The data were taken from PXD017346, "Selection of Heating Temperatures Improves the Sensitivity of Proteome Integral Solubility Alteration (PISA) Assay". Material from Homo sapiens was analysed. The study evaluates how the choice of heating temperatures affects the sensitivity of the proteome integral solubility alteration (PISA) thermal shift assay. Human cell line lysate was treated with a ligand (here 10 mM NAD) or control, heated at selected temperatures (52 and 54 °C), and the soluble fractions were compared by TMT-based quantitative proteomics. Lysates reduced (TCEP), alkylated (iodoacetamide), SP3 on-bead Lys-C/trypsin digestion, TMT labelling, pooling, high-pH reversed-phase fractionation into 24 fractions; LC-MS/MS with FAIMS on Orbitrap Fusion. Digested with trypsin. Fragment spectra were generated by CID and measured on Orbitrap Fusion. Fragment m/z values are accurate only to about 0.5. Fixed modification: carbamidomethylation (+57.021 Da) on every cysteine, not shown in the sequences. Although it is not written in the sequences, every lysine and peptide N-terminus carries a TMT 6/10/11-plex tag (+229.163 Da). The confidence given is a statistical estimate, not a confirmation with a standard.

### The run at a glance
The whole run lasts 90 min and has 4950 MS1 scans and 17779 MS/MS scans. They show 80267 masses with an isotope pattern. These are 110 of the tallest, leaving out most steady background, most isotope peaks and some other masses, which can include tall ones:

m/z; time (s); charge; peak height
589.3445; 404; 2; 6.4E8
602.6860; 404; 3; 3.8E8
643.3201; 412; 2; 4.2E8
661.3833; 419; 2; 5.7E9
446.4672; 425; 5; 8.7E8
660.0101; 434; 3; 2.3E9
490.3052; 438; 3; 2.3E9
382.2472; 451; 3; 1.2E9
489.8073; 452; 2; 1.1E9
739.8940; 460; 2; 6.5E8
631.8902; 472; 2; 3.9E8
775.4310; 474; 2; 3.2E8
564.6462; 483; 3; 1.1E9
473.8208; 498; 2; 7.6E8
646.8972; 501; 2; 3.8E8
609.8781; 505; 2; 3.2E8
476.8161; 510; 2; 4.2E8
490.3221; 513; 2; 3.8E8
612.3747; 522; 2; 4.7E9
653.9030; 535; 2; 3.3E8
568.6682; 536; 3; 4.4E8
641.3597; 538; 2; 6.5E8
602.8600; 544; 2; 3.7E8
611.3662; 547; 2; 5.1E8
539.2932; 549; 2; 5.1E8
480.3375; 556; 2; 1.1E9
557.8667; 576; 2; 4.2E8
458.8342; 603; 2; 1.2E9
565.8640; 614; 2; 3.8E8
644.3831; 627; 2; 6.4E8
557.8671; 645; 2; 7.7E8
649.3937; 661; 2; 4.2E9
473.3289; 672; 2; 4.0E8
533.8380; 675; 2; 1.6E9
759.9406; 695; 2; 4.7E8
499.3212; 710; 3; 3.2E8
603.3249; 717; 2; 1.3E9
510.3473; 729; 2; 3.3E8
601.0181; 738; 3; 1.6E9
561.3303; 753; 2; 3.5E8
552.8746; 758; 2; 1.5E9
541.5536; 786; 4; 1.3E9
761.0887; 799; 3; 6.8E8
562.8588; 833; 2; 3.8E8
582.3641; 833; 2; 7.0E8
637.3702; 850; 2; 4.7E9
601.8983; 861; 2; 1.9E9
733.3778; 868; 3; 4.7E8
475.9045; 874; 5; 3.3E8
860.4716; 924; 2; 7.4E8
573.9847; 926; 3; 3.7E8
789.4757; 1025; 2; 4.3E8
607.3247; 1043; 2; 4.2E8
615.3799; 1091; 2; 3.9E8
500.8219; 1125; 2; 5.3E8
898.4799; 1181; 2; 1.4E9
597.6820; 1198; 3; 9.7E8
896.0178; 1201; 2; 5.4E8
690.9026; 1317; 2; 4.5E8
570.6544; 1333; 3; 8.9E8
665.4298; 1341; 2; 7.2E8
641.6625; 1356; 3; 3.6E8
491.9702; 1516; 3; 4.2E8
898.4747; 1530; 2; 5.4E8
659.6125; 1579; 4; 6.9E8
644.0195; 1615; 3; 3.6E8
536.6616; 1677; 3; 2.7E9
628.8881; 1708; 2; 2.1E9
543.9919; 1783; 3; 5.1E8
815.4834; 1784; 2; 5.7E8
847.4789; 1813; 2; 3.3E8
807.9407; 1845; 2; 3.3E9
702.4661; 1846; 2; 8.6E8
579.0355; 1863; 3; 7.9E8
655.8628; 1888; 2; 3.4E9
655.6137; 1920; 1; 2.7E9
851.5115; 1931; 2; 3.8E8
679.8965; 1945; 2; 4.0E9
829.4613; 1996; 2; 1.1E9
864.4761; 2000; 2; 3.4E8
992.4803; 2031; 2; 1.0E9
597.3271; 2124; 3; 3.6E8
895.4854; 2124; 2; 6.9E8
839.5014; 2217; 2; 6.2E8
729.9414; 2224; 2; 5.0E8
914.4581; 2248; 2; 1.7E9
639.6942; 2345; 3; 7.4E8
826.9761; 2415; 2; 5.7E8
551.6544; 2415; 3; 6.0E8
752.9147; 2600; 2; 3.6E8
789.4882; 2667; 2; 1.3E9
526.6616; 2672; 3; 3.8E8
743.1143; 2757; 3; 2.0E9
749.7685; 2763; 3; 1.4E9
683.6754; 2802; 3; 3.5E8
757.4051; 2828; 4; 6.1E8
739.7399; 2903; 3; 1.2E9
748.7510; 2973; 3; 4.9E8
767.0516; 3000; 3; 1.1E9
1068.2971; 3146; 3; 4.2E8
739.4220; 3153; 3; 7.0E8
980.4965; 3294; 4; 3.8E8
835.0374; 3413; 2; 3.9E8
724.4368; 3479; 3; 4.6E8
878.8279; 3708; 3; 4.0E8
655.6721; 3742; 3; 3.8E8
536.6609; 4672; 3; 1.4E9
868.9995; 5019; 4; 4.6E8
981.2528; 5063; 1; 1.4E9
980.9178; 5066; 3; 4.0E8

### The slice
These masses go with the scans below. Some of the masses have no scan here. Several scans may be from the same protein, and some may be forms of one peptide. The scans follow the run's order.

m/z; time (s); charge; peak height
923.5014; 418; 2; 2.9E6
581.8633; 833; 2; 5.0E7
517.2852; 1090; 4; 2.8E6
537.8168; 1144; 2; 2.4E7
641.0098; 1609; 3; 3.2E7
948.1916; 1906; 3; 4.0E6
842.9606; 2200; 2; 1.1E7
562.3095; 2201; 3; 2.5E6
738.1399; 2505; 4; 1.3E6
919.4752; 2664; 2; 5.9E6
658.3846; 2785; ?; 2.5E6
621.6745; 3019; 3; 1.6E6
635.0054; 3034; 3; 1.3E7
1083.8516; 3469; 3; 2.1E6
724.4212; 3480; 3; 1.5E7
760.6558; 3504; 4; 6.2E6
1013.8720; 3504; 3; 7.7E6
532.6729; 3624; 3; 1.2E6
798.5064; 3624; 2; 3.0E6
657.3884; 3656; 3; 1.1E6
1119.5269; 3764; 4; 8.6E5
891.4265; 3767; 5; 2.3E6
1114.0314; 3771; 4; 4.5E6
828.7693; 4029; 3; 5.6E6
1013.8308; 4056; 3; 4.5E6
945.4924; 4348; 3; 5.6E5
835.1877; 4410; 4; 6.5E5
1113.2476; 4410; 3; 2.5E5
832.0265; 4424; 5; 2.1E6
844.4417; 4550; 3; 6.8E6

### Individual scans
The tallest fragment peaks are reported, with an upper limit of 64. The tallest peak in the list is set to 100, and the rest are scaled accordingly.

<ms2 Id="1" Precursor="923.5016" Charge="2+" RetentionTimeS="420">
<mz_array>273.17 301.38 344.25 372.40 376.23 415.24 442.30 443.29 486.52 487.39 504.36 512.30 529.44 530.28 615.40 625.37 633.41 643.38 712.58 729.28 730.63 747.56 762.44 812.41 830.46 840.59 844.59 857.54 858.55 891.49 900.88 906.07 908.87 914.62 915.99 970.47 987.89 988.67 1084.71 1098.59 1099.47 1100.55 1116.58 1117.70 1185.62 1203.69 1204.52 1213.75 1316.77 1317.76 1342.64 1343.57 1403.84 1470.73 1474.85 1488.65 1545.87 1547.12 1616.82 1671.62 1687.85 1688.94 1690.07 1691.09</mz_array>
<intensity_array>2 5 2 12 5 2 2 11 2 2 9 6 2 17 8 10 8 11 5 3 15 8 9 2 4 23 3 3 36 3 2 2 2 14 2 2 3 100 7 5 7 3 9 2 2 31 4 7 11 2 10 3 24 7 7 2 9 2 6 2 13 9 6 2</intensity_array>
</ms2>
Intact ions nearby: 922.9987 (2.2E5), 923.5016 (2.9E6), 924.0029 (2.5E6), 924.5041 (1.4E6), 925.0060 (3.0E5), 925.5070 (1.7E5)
What each peak is: {"376.23": "y1 +K", "504.36": "y2 +Q", "633.41": "y3 +E", "762.44": "y4 +E", "891.49": "y5 +E", "988.67": "y6 +P", "1116.58": "y7 +Q", "1203.69": "y8 +S", "1316.77": "y9 +L", "1403.84": "y10 +S", "1474.85": "y11 +A", "1545.87": "y12 +A", "301.38": "b1 +A", "372.40": "b2 +A", "443.29": "b3 +A", "530.28": "b4 +S", "643.38": "b5 +L", "730.63": "b6 +S", "858.55": "b7 +Q", "1084.71": "b9 +PE", "1213.75": "b10 +E", "1342.64": "b11 +E", "1470.73": "b12 +Q", "970.47": "y6-H2O", "1098.59": "y7-H2O", "1099.47": "y7-NH3", "512.30": "b4-H2O", "625.37": "b5-H2O", "712.58": "b6-H2O", "840.59": "b7-H2O", "830.46": "a7", "615.40": "a5 or y3-H2O", "914.62": "precursor-H2O++", "1100.55": "y7-NH3 M+1", "1117.70": "y7 M+1", "1204.52": "y8 M+1", "1317.76": "y9 M+1", "1343.57": "b11 M+1"}
Match: AAASLSQPEEEQK
Match probability: 99%
Also possible: none close
From: Protein timeless homolog (TIMELESS, Q9UNS1)

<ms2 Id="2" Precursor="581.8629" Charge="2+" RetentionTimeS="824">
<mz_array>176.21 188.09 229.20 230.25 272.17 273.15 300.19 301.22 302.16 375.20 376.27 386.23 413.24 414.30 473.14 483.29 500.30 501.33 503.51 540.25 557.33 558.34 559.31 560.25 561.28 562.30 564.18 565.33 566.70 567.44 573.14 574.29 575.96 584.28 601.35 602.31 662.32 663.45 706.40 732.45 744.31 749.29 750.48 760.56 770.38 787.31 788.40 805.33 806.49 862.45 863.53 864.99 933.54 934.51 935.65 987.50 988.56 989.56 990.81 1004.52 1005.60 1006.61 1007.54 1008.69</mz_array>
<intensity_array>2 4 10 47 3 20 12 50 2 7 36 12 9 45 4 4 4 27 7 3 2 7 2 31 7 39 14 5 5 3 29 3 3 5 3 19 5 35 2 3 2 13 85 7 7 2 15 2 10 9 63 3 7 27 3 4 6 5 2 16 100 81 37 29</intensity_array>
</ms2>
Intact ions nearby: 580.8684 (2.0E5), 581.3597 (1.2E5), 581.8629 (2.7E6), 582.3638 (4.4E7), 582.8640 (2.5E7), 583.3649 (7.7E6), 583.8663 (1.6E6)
What each peak is: none
Match: no confident match

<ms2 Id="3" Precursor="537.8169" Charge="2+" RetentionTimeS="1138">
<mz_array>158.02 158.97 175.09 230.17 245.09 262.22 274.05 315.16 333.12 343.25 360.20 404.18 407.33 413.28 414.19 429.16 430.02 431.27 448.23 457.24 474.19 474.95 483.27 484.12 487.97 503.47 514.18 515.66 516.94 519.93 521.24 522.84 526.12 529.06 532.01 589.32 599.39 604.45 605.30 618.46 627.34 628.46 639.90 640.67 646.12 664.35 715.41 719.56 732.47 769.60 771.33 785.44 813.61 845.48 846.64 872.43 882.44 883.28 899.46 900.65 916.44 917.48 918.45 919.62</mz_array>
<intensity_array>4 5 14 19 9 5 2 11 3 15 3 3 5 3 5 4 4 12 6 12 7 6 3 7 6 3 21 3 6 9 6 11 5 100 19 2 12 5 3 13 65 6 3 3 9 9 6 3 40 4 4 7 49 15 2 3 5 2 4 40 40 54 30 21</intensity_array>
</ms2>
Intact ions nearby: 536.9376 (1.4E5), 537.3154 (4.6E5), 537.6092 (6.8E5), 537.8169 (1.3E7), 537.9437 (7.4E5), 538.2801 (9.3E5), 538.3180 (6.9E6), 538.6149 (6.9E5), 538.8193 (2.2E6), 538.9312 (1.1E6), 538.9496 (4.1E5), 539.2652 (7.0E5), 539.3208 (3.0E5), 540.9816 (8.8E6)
What each peak is: {"175.09": "y1 +R", "262.22": "y2 +S", "448.23": "y3 +W", "618.46": "y5 +GL", "732.47": "y6 +N", "343.25": "b1 +L", "457.24": "b2 +N", "514.18": "b3 +G", "627.34": "b4 +L", "813.61": "b5 +W", "900.65": "b6 +S", "158.02": "y1-NH3", "245.09": "y2-NH3", "431.27": "y3-NH3", "715.41": "y6-NH3", "882.44": "b6-H2O", "315.16": "a1", "429.16": "a2", "599.39": "a4", "529.06": "precursor-H2O++", "158.97": "imm. W", "628.46": "b4 M+1", "883.28": "b6-H2O M+1"}
Match: LNGLWSR
Match probability: 98%
Also possible: none close
From: Torsin-1A-interacting protein 1 (TOR1AIP1, Q5JTV8)

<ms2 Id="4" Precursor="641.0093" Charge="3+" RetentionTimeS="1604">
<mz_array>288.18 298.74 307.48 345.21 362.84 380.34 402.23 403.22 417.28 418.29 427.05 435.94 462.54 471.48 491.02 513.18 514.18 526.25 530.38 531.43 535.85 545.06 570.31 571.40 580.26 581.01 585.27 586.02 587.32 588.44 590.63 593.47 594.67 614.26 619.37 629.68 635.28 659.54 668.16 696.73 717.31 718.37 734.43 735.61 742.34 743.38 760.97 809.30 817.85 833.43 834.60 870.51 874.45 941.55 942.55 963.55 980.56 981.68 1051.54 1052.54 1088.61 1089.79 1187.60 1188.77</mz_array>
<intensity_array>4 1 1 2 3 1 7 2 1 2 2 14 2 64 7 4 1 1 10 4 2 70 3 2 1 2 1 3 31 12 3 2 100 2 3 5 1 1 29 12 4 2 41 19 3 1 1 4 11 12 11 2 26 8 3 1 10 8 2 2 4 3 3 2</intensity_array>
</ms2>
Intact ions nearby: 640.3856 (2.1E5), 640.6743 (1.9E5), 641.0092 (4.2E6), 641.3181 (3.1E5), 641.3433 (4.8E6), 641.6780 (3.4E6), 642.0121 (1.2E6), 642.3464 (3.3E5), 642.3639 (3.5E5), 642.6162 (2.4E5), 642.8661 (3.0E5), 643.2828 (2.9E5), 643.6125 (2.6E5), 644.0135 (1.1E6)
What each peak is: {"288.18": "y2 +LR", "402.23": "y3 +N", "530.38": "y4 +Q", "587.32": "y5 +G", "734.43": "y6 +F", "833.43": "y7 +V", "980.56": "y8 +F", "491.02": "y8++", "590.63": "y10++ +QA", "345.21": "b1 +D", "614.26": "b4 +PAT", "742.34": "b5 +Q", "870.51": "b6 +Q", "435.94": "b6++", "941.55": "b7 +A", "471.48": "b7++", "1088.61": "b8 +F", "545.06": "b8++", "1187.60": "b9 +V", "594.67": "b9++", "668.16": "b10++ +F", "696.73": "b11++ +G", "817.85": "b13++ +QN", "874.45": "b14++ +L", "570.31": "y5-NH3", "717.31": "y6-NH3", "403.22": "y3 M+1", "531.43": "y4 M+1", "571.40": "y5-NH3 M+1", "588.44": "y5 M+1", "718.37": "y6-NH3 M+1", "735.61": "y6 M+1", "743.38": "b5 M+1", "942.55": "b7 M+1", "1089.79": "b8 M+1", "1188.77": "b9 M+1"}
Match: DPATQQAFVFGQNLR
Match probability: 99%
Also possible: none close
From: Ran-binding protein 3 (RANBP3, Q9H6Z4)

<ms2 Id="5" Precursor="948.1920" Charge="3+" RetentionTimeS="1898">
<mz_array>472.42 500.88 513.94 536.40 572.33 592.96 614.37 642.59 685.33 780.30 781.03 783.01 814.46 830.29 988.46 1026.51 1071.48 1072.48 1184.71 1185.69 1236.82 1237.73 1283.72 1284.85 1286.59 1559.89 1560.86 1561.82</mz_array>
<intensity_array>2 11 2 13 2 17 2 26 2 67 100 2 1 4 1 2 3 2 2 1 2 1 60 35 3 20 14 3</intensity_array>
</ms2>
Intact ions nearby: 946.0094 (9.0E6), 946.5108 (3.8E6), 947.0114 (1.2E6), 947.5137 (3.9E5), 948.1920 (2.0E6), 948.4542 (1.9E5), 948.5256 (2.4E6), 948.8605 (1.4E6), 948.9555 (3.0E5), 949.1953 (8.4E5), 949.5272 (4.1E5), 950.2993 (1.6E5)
What each peak is: {"572.33": "y3 +PVK", "513.94": "y8++", "1236.82": "y10 +PI", "1559.89": "y13 +PPE", "780.30": "y13++", "830.29": "y14++ +V", "614.37": "b4", "685.33": "b5 +A", "814.46": "b6 +E", "500.88": "b8++ +EG", "1071.48": "b9 +A", "536.40": "b9++", "592.96": "b10++ +L", "1283.72": "b11 +V", "642.59": "b11++", "1072.48": "b9 M+1", "1237.73": "y10 M+1", "1284.85": "b11 M+1", "1560.86": "y13 M+1"}
Match: SEPAAEEGALVPPEPIPGTAQPVK
Match probability: 90%
Also possible: none close
From: Tether containing UBX domain for GLUT4 (ASPSCR1, Q9BZE9)

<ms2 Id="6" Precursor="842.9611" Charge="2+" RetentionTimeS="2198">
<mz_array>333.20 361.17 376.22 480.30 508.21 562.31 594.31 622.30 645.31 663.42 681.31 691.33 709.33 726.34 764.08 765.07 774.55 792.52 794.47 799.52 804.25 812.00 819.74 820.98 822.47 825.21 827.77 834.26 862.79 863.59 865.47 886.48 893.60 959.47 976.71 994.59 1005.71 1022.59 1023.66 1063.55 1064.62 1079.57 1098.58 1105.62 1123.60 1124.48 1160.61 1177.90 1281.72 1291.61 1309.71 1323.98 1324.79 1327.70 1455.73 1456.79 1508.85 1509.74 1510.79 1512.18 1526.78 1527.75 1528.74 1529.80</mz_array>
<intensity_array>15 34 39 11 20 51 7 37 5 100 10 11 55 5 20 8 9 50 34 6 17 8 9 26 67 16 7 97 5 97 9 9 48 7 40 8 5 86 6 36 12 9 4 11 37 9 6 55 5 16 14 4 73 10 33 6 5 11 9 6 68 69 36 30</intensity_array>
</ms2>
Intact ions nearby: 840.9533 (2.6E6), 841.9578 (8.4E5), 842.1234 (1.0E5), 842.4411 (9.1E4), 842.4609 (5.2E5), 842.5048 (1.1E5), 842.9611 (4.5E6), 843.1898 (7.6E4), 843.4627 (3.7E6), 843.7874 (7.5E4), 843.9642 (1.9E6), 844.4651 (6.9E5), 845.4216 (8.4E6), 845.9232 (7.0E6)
What each peak is: {"376.22": "y1 +K", "562.31": "y2 +W", "663.42": "y3 +T", "792.52": "y4 +E", "863.59": "y5 +A", "976.71": "y6 +I", "1063.55": "y7 +S", "1177.90": "y8 +N", "1324.79": "y9 +F", "361.17": "b1 +M", "508.21": "b2 +F", "622.30": "b3 +N", "709.33": "b4 +S", "822.47": "b5 +I", "893.60": "b6 +A", "1022.59": "b7 +E", "1123.60": "b8 +T", "1309.71": "b9 +W", "645.31": "y3-H2O", "774.55": "y4-H2O", "959.47": "y6-NH3", "1160.61": "y8-NH3", "691.33": "b4-H2O", "1005.71": "b7-NH3", "1105.62": "b8-H2O", "1291.61": "b9-H2O", "333.20": "a1", "480.30": "a2", "594.31": "a3", "681.31": "a4", "865.47": "a6", "994.59": "a7", "1281.72": "a9", "834.26": "precursor-H2O++", "1023.66": "b7 M+1", "1064.62": "y7 M+1", "1124.48": "b8 M+1"}
Match: MFNSIAETWK
Match probability: 99%
Also possible: none close
From: Protein FAN (NSMAF, Q92636)

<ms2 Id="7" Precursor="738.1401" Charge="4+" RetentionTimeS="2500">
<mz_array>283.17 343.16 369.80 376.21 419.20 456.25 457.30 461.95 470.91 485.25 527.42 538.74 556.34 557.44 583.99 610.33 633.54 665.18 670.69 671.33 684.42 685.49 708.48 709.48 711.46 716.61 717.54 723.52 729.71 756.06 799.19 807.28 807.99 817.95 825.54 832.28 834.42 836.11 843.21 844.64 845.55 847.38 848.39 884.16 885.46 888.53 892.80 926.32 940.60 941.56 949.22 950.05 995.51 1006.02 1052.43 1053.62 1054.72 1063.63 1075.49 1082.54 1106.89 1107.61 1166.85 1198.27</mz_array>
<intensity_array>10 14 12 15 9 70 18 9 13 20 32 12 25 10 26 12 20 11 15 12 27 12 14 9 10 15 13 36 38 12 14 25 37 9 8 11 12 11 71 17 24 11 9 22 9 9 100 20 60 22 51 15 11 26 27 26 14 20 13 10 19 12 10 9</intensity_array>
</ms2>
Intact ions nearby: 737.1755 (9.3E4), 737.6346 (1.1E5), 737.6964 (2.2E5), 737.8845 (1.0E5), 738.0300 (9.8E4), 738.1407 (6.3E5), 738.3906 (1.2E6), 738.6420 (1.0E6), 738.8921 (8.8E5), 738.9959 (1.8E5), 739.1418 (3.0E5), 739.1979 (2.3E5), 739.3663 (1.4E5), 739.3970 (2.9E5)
What each peak is: {"419.20": "y3 +MLR", "556.34": "y4 +H", "684.42": "y5 +Q", "847.38": "y6 +Y", "1075.49": "y8 +NN", "843.21": "y13++", "892.80": "y14++ +V", "949.22": "y15++ +L", "1106.89": "y18++ +SDL", "456.25": "b2 +LL", "825.54": "b6", "940.60": "b7 +D", "527.42": "b8++ +L", "1166.85": "b9 +L", "1052.43": "b17++", "836.11": "b14-H2O++", "457.30": "b2 M+1", "557.44": "y4 M+1", "685.49": "y5 M+1", "941.56": "b7 M+1"}
Match: LLPGQSDLLVAHNTWNNYQHMLR
Match probability: 99%
Also possible: none close
From: Putative phospholipase B-like 2 (PLBD2, Q8NHP8)

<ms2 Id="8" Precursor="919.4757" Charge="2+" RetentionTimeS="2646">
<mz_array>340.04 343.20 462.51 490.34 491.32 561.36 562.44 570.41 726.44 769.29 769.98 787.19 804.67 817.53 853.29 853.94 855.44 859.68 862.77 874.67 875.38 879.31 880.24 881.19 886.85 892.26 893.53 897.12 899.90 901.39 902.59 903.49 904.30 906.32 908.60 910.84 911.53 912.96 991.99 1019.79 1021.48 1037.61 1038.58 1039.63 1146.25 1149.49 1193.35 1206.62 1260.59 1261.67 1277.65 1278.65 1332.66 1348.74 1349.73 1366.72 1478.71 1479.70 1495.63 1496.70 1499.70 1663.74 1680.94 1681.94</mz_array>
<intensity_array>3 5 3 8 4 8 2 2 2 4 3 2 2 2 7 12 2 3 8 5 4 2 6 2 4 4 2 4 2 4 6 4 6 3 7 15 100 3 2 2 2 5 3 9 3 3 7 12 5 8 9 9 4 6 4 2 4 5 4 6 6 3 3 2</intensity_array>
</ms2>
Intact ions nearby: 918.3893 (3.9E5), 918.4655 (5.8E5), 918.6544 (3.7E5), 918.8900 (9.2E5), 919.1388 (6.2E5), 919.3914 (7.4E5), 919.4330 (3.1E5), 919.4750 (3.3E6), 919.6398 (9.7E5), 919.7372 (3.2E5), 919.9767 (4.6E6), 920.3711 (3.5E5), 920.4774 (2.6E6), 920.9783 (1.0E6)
What each peak is: none
Match: no confident match

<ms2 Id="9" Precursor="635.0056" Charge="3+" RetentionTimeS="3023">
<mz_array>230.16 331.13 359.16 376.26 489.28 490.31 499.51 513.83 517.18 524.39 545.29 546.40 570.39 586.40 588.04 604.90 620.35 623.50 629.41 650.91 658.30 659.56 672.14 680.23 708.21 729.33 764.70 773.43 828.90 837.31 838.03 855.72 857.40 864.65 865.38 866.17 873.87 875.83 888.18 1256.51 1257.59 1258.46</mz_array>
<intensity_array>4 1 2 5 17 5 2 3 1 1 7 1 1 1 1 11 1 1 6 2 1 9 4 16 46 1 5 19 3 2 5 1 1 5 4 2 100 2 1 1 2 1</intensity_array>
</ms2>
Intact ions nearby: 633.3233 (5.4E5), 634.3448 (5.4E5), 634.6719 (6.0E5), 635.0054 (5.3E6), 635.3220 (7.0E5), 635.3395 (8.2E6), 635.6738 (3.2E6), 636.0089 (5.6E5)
What each peak is: {"376.26": "y1 +K", "489.28": "y2 +I", "680.23": "y9++", "359.16": "b1 +E", "545.29": "b3 +GE", "857.40": "b6 +IAQ", "708.21": "b10++", "490.31": "y2 M+1", "546.40": "b3 M+1"}
Match: EGEIAQFLCDIK, carrying a sodium ion in place of a proton (+21.982 Da) at an undetermined site
Match probability: 90%
Also possible: none close
From: AH receptor-interacting protein (AIP, O00170)

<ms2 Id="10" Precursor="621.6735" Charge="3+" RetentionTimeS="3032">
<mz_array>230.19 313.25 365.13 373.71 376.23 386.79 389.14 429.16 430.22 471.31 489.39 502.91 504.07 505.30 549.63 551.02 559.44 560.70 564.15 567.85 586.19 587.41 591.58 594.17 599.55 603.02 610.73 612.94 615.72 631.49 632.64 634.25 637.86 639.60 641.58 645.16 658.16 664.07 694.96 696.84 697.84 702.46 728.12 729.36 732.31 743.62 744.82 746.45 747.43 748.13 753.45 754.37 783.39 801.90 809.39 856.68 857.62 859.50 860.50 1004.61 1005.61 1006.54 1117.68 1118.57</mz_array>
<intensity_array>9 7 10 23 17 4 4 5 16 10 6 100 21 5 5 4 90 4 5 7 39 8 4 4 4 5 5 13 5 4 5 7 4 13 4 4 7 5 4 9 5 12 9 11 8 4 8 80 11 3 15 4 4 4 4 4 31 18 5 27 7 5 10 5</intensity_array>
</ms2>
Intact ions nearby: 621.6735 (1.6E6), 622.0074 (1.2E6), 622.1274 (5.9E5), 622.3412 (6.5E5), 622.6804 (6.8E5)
Compared with scan 9, this peptide measures about 40.00 Da lighter. The peaks in common include scan 9's b6, y1 and y2.
What each peak is: {"376.23": "y1 +K", "489.39": "y2 +I", "586.19": "y3 +D[-18.0106]", "746.45": "y4 +C", "373.71": "y4++", "859.50": "y5 +L", "430.22": "y5++", "567.85": "y7++ +QF", "857.62": "b6", "1004.61": "b7 +F", "502.91": "b7++", "1117.68": "b8 +L", "559.44": "b8++", "639.60": "b9++ +C", "471.31": "y2-H2O", "729.36": "b5 or y4-NH3", "747.43": "y4 M+1", "860.50": "y5 M+1", "1005.61": "b7 M+1", "1118.57": "b8 M+1"}
Match: EGEIAQFLCD[-18.0106]IK
Match probability: 85%
Also possible: something else - 15%
From: AH receptor-interacting protein (AIP, O00170)

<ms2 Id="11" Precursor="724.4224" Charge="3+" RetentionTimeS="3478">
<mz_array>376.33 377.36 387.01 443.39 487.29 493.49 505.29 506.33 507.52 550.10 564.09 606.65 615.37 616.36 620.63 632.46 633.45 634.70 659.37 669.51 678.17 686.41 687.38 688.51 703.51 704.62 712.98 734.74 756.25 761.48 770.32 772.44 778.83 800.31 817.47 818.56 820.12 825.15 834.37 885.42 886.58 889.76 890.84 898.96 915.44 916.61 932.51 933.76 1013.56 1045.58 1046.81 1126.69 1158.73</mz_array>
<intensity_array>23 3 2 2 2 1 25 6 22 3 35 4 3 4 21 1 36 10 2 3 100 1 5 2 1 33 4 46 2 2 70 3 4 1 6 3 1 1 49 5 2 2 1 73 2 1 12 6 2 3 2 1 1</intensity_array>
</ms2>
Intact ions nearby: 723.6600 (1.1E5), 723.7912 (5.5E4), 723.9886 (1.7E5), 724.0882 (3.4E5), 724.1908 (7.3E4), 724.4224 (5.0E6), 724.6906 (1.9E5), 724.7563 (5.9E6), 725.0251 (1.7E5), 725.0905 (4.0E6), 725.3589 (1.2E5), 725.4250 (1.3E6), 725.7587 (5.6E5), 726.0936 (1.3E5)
What each peak is: {"376.33": "y1 +K", "505.29": "y2 +E", "633.45": "y3 +Q", "817.47": "y5 +LA", "932.51": "y6 +D", "1045.58": "y7 +L", "772.44": "b4", "885.42": "b5 +L", "507.52": "b6++ +Q", "564.09": "b7++ +L", "620.63": "b8++ +L", "678.17": "b9++ +D", "734.74": "b10++ +L", "770.32": "b11++ +A", "834.37": "b12++ +Q", "898.96": "b13++ +E", "615.37": "y3-H2O", "616.36": "y3-NH3", "687.38": "y4-NH3", "377.36": "y1 M+1", "506.33": "y2 M+1", "688.51": "y4-NH3 M+1", "818.56": "y5 M+1", "886.58": "b5 M+1"}
Match: YEHLLQLLDLAQEK
Match probability: 99%
Also possible: none close
From: Periplakin (PPL, O60437)

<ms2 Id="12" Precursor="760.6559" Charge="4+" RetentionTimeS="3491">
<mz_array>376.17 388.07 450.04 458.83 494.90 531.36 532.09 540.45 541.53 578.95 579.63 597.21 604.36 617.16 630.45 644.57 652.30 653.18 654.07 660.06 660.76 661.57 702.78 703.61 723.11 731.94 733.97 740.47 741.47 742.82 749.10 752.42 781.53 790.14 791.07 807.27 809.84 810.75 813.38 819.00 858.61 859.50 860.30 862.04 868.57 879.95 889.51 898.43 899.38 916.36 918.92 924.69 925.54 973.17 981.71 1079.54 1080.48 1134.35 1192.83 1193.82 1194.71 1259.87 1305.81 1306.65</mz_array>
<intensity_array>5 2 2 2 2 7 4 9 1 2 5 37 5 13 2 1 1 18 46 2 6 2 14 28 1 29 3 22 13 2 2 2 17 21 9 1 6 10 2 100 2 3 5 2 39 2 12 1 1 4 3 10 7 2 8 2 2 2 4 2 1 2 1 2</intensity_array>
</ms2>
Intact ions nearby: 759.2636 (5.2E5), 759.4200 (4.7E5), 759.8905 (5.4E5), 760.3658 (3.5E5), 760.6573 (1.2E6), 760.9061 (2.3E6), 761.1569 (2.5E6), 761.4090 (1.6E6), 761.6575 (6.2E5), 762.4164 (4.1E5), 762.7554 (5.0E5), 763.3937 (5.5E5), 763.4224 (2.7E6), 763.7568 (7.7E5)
What each peak is: {"376.17": "y1 +K", "740.47": "y10++", "790.14": "y11++ +V", "924.69": "y14++ +IVG", "604.36": "b3 +NLF", "1192.83": "b8", "597.21": "b8++", "540.45": "b7++ or y12-NH3+++", "702.78": "y16-H2O+++ or b10++", "1193.82": "b8 M+1"}
Match: NLFPNTYLIVGVCSDELTHNFK
Match probability: 99%
Also possible: none close
From: Choline-phosphate cytidylyltransferase A (PCYT1A, P49585)

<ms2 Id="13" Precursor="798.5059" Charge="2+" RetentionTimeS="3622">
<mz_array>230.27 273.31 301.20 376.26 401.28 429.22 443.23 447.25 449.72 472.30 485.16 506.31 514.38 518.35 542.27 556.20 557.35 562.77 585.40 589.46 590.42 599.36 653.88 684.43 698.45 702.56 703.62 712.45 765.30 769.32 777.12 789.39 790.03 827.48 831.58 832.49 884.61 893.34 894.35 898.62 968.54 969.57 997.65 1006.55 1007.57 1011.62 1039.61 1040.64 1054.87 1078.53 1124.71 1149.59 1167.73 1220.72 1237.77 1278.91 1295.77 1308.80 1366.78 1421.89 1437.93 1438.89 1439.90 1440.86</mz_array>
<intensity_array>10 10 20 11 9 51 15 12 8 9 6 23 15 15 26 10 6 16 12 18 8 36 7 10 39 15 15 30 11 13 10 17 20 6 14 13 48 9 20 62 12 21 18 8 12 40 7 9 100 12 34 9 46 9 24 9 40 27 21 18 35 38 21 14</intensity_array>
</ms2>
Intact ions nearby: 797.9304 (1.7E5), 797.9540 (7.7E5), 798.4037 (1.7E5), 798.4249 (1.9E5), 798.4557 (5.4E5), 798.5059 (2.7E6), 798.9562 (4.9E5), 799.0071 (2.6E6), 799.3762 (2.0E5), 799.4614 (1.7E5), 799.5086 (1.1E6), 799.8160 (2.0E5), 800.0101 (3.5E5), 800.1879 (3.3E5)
What each peak is: {"472.30": "y4", "585.40": "y5 +I", "698.45": "y6 +I", "827.48": "y7 +E", "884.61": "y8 +G", "443.23": "y8++", "997.65": "y9 +L", "1054.87": "y10 +G", "1167.73": "y11 +L", "1295.77": "y12 +Q", "301.20": "b1 +A", "429.22": "b2 +Q", "542.27": "b3 +L", "599.36": "b4 +G", "712.45": "b5 +L", "898.62": "b7 +GE", "1011.62": "b8 +I", "1124.71": "b9 +I", "1237.77": "b10 +L", "1308.80": "b11 +A", "1421.89": "b12 +I", "1220.72": "b10-NH3", "273.31": "a1", "401.28": "a2", "514.38": "a3", "684.43": "a5", "789.39": "precursor-H2O++"}
Match: AQLGLGEIILAIR
Match probability: 99%
Also possible: none close
From: Tetratricopeptide repeat protein 33 (TTC33, Q6PID6)

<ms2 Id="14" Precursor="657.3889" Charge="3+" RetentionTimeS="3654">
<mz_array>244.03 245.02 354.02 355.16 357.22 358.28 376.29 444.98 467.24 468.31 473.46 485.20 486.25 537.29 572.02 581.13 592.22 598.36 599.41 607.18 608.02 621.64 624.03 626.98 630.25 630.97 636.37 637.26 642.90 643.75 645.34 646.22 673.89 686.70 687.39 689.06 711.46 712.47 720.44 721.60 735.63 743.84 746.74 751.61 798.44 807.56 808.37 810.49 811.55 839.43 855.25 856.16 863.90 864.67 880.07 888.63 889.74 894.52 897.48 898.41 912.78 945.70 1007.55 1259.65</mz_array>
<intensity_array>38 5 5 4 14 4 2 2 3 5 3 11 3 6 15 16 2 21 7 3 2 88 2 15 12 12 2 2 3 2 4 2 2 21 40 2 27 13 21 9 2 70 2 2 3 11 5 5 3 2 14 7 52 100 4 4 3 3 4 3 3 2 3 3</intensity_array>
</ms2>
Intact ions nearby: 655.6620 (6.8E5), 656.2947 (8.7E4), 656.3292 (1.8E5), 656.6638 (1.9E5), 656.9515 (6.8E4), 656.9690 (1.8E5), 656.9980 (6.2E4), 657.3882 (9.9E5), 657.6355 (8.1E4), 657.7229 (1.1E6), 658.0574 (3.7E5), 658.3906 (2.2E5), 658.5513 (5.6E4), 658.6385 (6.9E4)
What each peak is: {"244.03": "y2 +PQ", "357.22": "y3 +L", "485.20": "y4 +Q", "598.36": "y5 +L", "711.46": "y6 +L", "810.49": "y7 +V", "897.48": "y8 +S", "720.44": "b4", "888.63": "b6 +PA", "945.70": "b7 +G", "537.29": "b8++ +Q", "581.13": "b9++ +S", "1259.65": "b10 +V", "630.25": "b10++", "687.39": "b11++ +L", "743.84": "b12++ +L", "807.56": "b13++ +Q", "863.90": "b14++ +L", "912.78": "b15++ +P", "467.24": "y4-H2O", "468.31": "y4-NH3", "1007.55": "y9-H2O", "572.02": "b9-H2O++", "621.64": "b10-H2O++", "798.44": "b13-H2O++", "855.25": "b14-H2O++", "358.28": "y3 M+1", "486.25": "y4 M+1", "599.41": "y5 M+1", "712.47": "y6 M+1", "721.60": "b4 M+1", "811.55": "y7 M+1", "889.74": "b6 M+1"}
Match: ITYLPAGQSVLLQLPQ
Match probability: 99%
Also possible: none close
From: Prohibitin 1 (PHB1, P35232)

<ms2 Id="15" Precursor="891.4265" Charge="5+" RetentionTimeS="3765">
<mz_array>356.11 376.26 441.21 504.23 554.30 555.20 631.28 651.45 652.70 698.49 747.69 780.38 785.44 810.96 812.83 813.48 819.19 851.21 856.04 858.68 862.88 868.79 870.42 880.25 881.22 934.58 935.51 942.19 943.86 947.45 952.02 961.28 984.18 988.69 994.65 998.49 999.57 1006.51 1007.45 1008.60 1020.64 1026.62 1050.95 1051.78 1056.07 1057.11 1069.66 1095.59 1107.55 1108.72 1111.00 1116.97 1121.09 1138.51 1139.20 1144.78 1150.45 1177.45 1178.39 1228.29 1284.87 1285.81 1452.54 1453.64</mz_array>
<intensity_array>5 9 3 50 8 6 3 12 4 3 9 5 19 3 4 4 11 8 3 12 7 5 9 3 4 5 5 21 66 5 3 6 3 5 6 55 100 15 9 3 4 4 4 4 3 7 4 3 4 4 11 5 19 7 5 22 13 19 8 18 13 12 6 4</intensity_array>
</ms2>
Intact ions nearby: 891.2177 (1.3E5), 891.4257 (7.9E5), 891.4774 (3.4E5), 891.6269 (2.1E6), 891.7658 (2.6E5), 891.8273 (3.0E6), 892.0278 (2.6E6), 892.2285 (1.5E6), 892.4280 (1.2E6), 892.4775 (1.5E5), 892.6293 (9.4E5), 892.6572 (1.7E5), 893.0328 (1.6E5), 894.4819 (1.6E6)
What each peak is: {"376.26": "y1 +K", "504.23": "y2 +Q", "651.45": "y3 +F", "780.38": "y4 +E", "1006.51": "y6 +PE", "554.30": "y7++ +T", "943.86": "y14++", "1050.95": "y16++ +TN", "810.96": "b12++", "942.19": "b14++ +DF", "998.49": "b15++ +L", "1177.45": "b18++ +PFL", "1284.87": "b20++ +TN", "1150.45": "b8-H2O", "1007.45": "y6 M+1"}
Match: SQTAEYMQSHVEDFLPFLTNPNTGDMYTPEEFQK
Match probability: 90%
Also possible: none close
From: Deubiquitinase OTUD6B (OTUD6B, Q8N6M0)

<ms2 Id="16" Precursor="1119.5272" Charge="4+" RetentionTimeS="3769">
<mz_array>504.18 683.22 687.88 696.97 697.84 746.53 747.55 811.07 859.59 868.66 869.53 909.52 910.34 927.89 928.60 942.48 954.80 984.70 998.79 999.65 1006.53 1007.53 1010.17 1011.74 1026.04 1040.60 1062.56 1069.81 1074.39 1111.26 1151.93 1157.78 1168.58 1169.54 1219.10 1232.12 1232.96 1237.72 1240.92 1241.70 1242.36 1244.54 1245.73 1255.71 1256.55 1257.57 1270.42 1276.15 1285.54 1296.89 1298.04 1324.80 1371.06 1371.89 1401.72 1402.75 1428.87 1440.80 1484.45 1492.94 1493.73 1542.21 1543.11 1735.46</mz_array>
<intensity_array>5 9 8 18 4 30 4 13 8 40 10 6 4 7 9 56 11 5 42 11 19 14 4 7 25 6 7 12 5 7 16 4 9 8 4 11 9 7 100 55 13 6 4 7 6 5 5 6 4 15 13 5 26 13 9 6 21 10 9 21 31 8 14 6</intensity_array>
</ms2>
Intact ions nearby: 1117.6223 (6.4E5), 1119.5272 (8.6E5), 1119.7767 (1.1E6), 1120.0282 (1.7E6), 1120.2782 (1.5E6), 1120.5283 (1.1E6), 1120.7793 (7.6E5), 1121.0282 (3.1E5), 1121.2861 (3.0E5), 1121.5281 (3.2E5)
Compared with scan 15, this peptide measures about 21.98 Da heavier. The peaks in common include scan 15's b12++, b15++ and y6. Moved by the same mass, divided by the ion's charge: that scan's y14++ to 954.80.
What each peak is: {"1006.53": "y6", "1401.72": "y9 +MYT", "954.80": "y14++", "1011.74": "y15++ +N", "1240.92": "y19++", "1296.89": "y20++ +L", "1371.06": "y21++ +F", "1492.94": "y23++ +ED", "1542.21": "y24++ +V", "1074.39": "y25+++ +H", "1040.60": "b7", "1168.58": "b8 +Q", "1255.71": "b9 +S", "696.97": "b10++ +H", "811.07": "b12++ +VE", "868.66": "b13++ +D", "998.79": "b15++ +FL", "1440.80": "b23++", "1735.46": "b28++", "746.53": "b5 or b11++", "1007.53": "y6 M+1", "1256.55": "b9 M+1", "1402.75": "y9 M+1"}
Match: SQTAEYMQSHVEDFLPFLTNPNTGDMYTPEEFQK with a sodium ion in place of a proton (+21.982 Da) (unlocalised)
Match probability: 90%
Also possible: none close
From: Deubiquitinase OTUD6B (OTUD6B, Q8N6M0)

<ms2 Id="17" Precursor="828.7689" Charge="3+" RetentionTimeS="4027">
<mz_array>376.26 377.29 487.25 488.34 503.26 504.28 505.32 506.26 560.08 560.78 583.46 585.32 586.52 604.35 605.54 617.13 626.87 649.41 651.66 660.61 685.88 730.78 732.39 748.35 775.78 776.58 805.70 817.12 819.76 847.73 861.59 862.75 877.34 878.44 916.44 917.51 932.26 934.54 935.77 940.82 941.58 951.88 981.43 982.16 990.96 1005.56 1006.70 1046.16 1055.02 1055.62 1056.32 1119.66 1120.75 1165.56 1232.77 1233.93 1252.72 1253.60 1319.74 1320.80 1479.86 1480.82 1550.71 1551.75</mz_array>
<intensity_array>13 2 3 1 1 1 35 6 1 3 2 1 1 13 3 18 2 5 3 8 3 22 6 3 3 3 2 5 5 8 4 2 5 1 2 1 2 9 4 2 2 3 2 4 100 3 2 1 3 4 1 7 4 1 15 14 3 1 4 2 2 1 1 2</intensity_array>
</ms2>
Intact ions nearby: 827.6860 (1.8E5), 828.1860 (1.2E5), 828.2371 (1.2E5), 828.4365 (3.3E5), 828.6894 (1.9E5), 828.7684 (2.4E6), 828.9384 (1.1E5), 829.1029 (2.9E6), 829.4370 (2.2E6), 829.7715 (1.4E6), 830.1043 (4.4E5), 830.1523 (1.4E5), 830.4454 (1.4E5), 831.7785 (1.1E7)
What each peak is: {"376.26": "y1 +K", "505.32": "y2 +E", "604.35": "y3 +V", "732.39": "y4 +Q", "934.54": "y6 +SD", "1005.56": "y7 +A", "1165.56": "y8 +C", "1252.72": "y9 +S", "861.59": "b5", "1119.66": "b7 +EE", "1232.77": "b8 +I", "617.13": "b8++", "1319.74": "b9 +S", "660.61": "b9++", "990.96": "b15++", "1055.02": "b16++ +E", "487.25": "y2-H2O", "981.43": "b15-H2O++", "377.29": "y1 M+1", "488.34": "y2-H2O M+1", "506.26": "y2 M+1", "605.54": "y3 M+1", "862.75": "b5 M+1", "1006.70": "y7 M+1", "1120.75": "b7 M+1", "1233.93": "b8 M+1", "1253.60": "y9 M+1", "1320.80": "b9 M+1"}
Match: LLEYIEEISCASDQVEK
Match probability: 99%
Also possible: none close
From: Hyaluronan mediated motility receptor (HMMR, O75330)

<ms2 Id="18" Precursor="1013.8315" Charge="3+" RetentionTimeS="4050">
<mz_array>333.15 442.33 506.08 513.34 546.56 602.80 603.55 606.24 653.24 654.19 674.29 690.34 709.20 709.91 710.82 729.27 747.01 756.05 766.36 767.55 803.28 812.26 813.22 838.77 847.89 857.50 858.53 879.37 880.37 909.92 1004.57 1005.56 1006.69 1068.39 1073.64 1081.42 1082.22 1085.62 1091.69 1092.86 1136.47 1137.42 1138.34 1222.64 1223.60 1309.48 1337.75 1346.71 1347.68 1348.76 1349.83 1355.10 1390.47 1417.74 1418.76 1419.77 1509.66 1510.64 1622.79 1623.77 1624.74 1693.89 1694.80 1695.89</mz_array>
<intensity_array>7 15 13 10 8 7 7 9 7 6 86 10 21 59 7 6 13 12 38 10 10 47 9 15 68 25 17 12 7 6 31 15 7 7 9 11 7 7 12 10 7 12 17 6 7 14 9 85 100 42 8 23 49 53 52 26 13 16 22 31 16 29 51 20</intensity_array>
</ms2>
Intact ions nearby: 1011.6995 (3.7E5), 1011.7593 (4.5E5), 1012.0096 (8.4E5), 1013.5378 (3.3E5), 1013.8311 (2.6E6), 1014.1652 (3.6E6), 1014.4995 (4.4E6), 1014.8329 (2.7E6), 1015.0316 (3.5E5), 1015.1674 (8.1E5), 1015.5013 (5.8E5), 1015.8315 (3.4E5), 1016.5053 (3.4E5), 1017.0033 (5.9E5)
What each peak is: {"333.15": "y3 +ASR", "606.24": "y5 +CL", "766.36": "y6 +C", "879.37": "y7 +I", "1136.47": "y9 +QE", "1346.71": "y11 +PL", "1417.74": "y12 +A", "909.92": "y16++", "442.33": "b2 +LV", "513.34": "b3 +A", "857.50": "b7", "1004.57": "b8 +F", "1091.69": "b9 +S", "546.56": "b9++", "1222.64": "b10 +M", "1337.75": "b11 +D", "1509.66": "b13 +GD", "1622.79": "b14 +I", "812.26": "b14++", "1693.89": "b15 +A", "847.89": "b15++", "1081.42": "b19++", "1137.42": "b20++ +I", "1073.64": "b9-H2O", "767.55": "y6 M+1", "858.53": "b7 M+1", "880.37": "y7 M+1", "1005.56": "b8 M+1", "1092.86": "b9 M+1", "1418.76": "y12 M+1"}
Match: LVATDGAFSMDGDIAPLQEICCLASR
Match probability: 99%
Also possible: none close
From: 2-amino-3-ketobutyrate coenzyme A ligase, mitochondrial (GCAT, O75600)

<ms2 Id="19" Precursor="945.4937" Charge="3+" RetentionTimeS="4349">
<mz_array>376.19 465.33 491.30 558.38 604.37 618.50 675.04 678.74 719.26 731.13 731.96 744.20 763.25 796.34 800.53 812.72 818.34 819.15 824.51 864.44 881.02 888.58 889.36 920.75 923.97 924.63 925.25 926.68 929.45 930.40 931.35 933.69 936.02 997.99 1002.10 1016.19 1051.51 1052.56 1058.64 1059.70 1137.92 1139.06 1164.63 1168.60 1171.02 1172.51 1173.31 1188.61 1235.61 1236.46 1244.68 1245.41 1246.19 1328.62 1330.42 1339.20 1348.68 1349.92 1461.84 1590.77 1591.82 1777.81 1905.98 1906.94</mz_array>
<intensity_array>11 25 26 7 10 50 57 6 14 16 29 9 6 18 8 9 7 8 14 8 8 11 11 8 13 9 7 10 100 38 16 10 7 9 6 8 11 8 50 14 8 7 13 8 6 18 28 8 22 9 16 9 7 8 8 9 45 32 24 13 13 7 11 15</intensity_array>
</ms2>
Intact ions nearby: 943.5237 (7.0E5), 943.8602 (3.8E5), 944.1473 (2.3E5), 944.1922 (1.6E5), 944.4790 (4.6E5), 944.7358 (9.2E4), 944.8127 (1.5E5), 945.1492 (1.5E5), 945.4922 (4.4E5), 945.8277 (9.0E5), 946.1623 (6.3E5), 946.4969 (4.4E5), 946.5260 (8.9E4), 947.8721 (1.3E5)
What each peak is: {"376.19": "y1 +K", "491.30": "y2 +D", "604.37": "y3 +I", "719.26": "y4 +D", "929.45": "y6 +PI", "465.33": "y6++", "1244.68": "y9 +GEE", "744.20": "y11++ +LE", "800.53": "y12++ +I", "864.44": "b5", "1164.63": "b7 +WN", "1235.61": "b8 +A", "618.50": "b8++", "1348.68": "b9 +I", "675.04": "b9++", "1461.84": "b10 +L", "1590.77": "b11 +E", "796.34": "b11++", "824.51": "b12++ +G", "889.36": "b13++ +E", "1905.98": "b14 +E", "1002.10": "b15++ +P", "1172.51": "b18++ +IDI", "1058.64": "y7 or b16++", "930.40": "y6 M+1", "1236.46": "b8 M+1", "1591.82": "b11 M+1", "1906.94": "b14 M+1"}
Match: VGEYWWNAILEGEEPIDIDK
Match probability: 99%
Also possible: none close
From: NudC domain-containing protein 3 (NUDCD3, Q8IVD9)

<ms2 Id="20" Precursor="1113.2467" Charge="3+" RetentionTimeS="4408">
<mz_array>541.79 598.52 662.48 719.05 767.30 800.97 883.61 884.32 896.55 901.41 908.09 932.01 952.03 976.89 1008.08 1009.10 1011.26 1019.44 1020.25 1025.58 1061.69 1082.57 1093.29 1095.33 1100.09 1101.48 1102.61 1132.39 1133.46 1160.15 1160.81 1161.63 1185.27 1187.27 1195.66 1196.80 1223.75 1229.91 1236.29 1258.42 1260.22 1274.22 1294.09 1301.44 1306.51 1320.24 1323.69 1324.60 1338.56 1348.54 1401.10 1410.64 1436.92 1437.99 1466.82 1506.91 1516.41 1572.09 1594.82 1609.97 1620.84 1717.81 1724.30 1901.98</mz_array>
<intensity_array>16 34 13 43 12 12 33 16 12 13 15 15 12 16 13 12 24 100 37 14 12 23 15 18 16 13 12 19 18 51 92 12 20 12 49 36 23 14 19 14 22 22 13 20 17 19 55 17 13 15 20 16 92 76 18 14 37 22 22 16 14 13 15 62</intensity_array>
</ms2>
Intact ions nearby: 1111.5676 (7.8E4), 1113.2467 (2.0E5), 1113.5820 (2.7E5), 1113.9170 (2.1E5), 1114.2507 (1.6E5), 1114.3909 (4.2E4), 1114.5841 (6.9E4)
What each peak is: {"1019.44": "y9", "1132.39": "y10 +L", "1901.98": "y18", "896.55": "b6", "1025.58": "b7 +E", "1082.57": "b8 +G", "541.79": "b8++", "1195.66": "b9 +L", "598.52": "b9++", "1323.69": "b10 +Q", "662.48": "b10++", "1436.92": "b11 +L", "719.05": "b11++", "1160.15": "b20++", "1506.91": "b27-H2O++", "1620.84": "b13 or y15", "1717.81": "y16 or b14", "1020.25": "y9 M+1", "1196.80": "b9 M+1", "1324.60": "b10 M+1", "1437.99": "b11 M+1"}
Match: IIPTLEEGLQLPSPTATSQLPLESDAVEC
Match probability: 90%
Also possible: none close
From: Heterogeneous nuclear ribonucleoprotein K (HNRNPK, P61978)

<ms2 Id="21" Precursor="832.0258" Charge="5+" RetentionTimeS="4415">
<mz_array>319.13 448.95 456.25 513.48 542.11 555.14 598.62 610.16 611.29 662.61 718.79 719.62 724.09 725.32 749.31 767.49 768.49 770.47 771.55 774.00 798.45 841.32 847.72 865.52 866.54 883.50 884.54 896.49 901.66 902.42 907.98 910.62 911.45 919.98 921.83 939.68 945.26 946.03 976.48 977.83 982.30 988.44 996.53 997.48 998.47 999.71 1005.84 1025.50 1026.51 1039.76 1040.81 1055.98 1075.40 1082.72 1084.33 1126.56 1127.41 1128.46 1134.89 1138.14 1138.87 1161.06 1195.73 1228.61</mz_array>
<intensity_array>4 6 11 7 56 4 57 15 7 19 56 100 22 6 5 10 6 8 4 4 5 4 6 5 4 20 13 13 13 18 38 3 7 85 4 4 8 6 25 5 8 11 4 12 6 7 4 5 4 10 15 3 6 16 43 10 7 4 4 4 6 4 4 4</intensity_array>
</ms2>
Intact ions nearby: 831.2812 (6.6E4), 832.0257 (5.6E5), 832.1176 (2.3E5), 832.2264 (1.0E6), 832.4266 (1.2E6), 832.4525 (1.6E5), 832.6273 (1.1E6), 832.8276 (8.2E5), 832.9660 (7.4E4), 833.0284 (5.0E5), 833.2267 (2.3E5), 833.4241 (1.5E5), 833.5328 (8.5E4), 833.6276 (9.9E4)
Compared with scan 20, the neutral mass is about 818.37 Da heavier. The peaks in common include that scan's b6, b7, b8, b8++, b9, b9++, b10++ and b11++.
What each peak is: {"319.13": "y2 +HY", "610.16": "y4 +YQ", "724.09": "y5 +N", "997.48": "y7 +CL", "1126.56": "y8 +E", "456.25": "b2 +II", "767.49": "b5 +PTL", "896.49": "b6 +E", "1025.50": "b7 +E", "1082.72": "b8 +G", "542.11": "b8++", "1195.73": "b9 +L", "598.62": "b9++", "662.61": "b10++ +Q", "718.79": "b11++ +L", "1039.76": "b18++ or y17++", "611.29": "y4 M+1", "768.49": "b5 M+1", "998.47": "y7 M+1", "1026.51": "b7 M+1", "1127.41": "y8 M+1"}
Match: IIPTLEEGLQLPSPTATSQLPLESDAVECLNYQHY
Match probability: 90%
Also possible: none close
From: Heterogeneous nuclear ribonucleoprotein K (HNRNPK, P61978)

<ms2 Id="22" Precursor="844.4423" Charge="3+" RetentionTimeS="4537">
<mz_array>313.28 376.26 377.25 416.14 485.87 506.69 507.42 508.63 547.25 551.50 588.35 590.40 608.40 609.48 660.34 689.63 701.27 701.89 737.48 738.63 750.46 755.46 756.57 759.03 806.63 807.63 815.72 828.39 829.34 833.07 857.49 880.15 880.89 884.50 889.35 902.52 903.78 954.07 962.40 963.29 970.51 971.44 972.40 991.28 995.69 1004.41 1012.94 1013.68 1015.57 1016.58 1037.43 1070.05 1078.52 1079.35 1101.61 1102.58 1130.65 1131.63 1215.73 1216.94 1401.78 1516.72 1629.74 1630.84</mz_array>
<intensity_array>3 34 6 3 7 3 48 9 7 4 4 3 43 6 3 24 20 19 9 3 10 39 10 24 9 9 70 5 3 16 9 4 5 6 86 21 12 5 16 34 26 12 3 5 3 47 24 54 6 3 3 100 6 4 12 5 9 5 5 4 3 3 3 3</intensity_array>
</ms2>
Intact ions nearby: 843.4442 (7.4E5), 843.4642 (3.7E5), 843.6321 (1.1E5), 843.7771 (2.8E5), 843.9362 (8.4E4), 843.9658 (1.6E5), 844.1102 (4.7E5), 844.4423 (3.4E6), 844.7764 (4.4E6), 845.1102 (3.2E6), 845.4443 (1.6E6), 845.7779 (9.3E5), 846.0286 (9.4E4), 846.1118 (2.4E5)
What each peak is: {"376.26": "y1 +K", "507.42": "y2 +M", "608.40": "y3 +T", "755.46": "y4 +F", "902.52": "y5 +F", "1015.57": "y6 +L", "1130.65": "y7 +D", "588.35": "b4", "857.49": "b7 +TPA", "970.51": "b8 +I", "1101.61": "b9 +M", "551.50": "b9++", "1215.73": "b10 +N", "1401.78": "b11 +W", "701.27": "b11++", "1516.72": "b12 +D", "759.03": "b12++", "1629.74": "b13 +L", "815.72": "b13++", "889.35": "b14++ +F", "962.40": "b15++ +F", "1012.94": "b16++ +T", "1078.52": "b17++ +M", "590.40": "y3-H2O", "737.48": "y4-H2O", "884.50": "y5-H2O", "806.63": "b13-H2O++", "880.15": "b14-H2O++", "377.25": "y1 M+1", "609.48": "y3 M+1", "738.63": "y4-H2O M+1", "756.57": "y4 M+1", "971.44": "b8 M+1", "1016.58": "y6 M+1", "1102.58": "b9 M+1", "1131.63": "y7 M+1", "1630.84": "b13 M+1"}
Match: TAADTPAIMNWDLFFTMK
Match probability: 99%
Also possible: none close
From: Prolyl endopeptidase-like (PREPL, Q4J6C6)

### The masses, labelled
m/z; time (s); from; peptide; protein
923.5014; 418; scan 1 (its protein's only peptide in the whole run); AAASLSQPEEEQK; TIMELESS (rests on one peptide)
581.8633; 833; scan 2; unknown; -
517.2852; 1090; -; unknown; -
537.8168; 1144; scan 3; LNGLWSR; TOR1AIP1
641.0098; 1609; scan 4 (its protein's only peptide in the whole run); DPATQQAFVFGQNLR; RANBP3 (rests on one peptide)
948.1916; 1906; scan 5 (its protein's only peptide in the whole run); SEPAAEEGALVPPEPIPGTAQPVK; ASPSCR1 (rests on one peptide)
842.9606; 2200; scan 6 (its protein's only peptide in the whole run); MFNSIAETWK; NSMAF (rests on one peptide)
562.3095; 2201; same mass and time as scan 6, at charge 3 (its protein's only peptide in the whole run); MFNSIAETWK; NSMAF (rests on one peptide)
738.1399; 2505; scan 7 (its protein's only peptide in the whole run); LLPGQSDLLVAHNTWNNYQHMLR; PLBD2 (rests on one peptide)
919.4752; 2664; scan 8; unknown; -
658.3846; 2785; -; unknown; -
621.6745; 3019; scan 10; EGEIAQFLCD[-18.0106]IK; AIP
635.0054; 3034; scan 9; EGEIAQFLCDIK with a sodium ion in place of a proton (+21.982 Da) (unlocalised); AIP
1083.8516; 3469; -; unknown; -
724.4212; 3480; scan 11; YEHLLQLLDLAQEK; PPL
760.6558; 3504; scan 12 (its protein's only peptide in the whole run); NLFPNTYLIVGVCSDELTHNFK; PCYT1A (rests on one peptide)
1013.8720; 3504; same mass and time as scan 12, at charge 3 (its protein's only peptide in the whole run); NLFPNTYLIVGVCSDELTHNFK; PCYT1A (rests on one peptide)
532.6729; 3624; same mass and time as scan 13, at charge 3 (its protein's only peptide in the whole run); AQLGLGEIILAIR; TTC33 (rests on one peptide)
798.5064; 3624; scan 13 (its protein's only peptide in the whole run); AQLGLGEIILAIR; TTC33 (rests on one peptide)
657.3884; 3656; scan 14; ITYLPAGQSVLLQLPQ; PHB1
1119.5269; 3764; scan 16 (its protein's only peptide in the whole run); SQTAEYMQSHVEDFLPFLTNPNTGDMYTPEEFQK, carrying a sodium ion in place of a proton (+21.982 Da) at an undetermined site; OTUD6B (rests on one peptide)
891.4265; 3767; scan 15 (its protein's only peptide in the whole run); SQTAEYMQSHVEDFLPFLTNPNTGDMYTPEEFQK; OTUD6B (rests on one peptide)
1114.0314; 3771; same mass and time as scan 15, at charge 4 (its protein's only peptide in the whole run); SQTAEYMQSHVEDFLPFLTNPNTGDMYTPEEFQK; OTUD6B (rests on one peptide)
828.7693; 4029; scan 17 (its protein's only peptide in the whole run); LLEYIEEISCASDQVEK; HMMR (rests on one peptide)
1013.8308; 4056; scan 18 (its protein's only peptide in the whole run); LVATDGAFSMDGDIAPLQEICCLASR; GCAT (rests on one peptide)
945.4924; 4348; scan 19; VGEYWWNAILEGEEPIDIDK; NUDCD3
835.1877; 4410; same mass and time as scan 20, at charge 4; IIPTLEEGLQLPSPTATSQLPLESDAVEC; HNRNPK
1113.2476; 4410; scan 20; IIPTLEEGLQLPSPTATSQLPLESDAVEC; HNRNPK
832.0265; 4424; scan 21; IIPTLEEGLQLPSPTATSQLPLESDAVECLNYQHY; HNRNPK
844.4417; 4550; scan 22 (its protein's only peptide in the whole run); TAADTPAIMNWDLFFTMK; PREPL (rests on one peptide)

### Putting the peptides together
- Scans 20 and 21: 2 peptides of Heterogeneous nuclear ribonucleoprotein K (HNRNPK, P61978). These scans cover residues 104-138 of its 463 residues.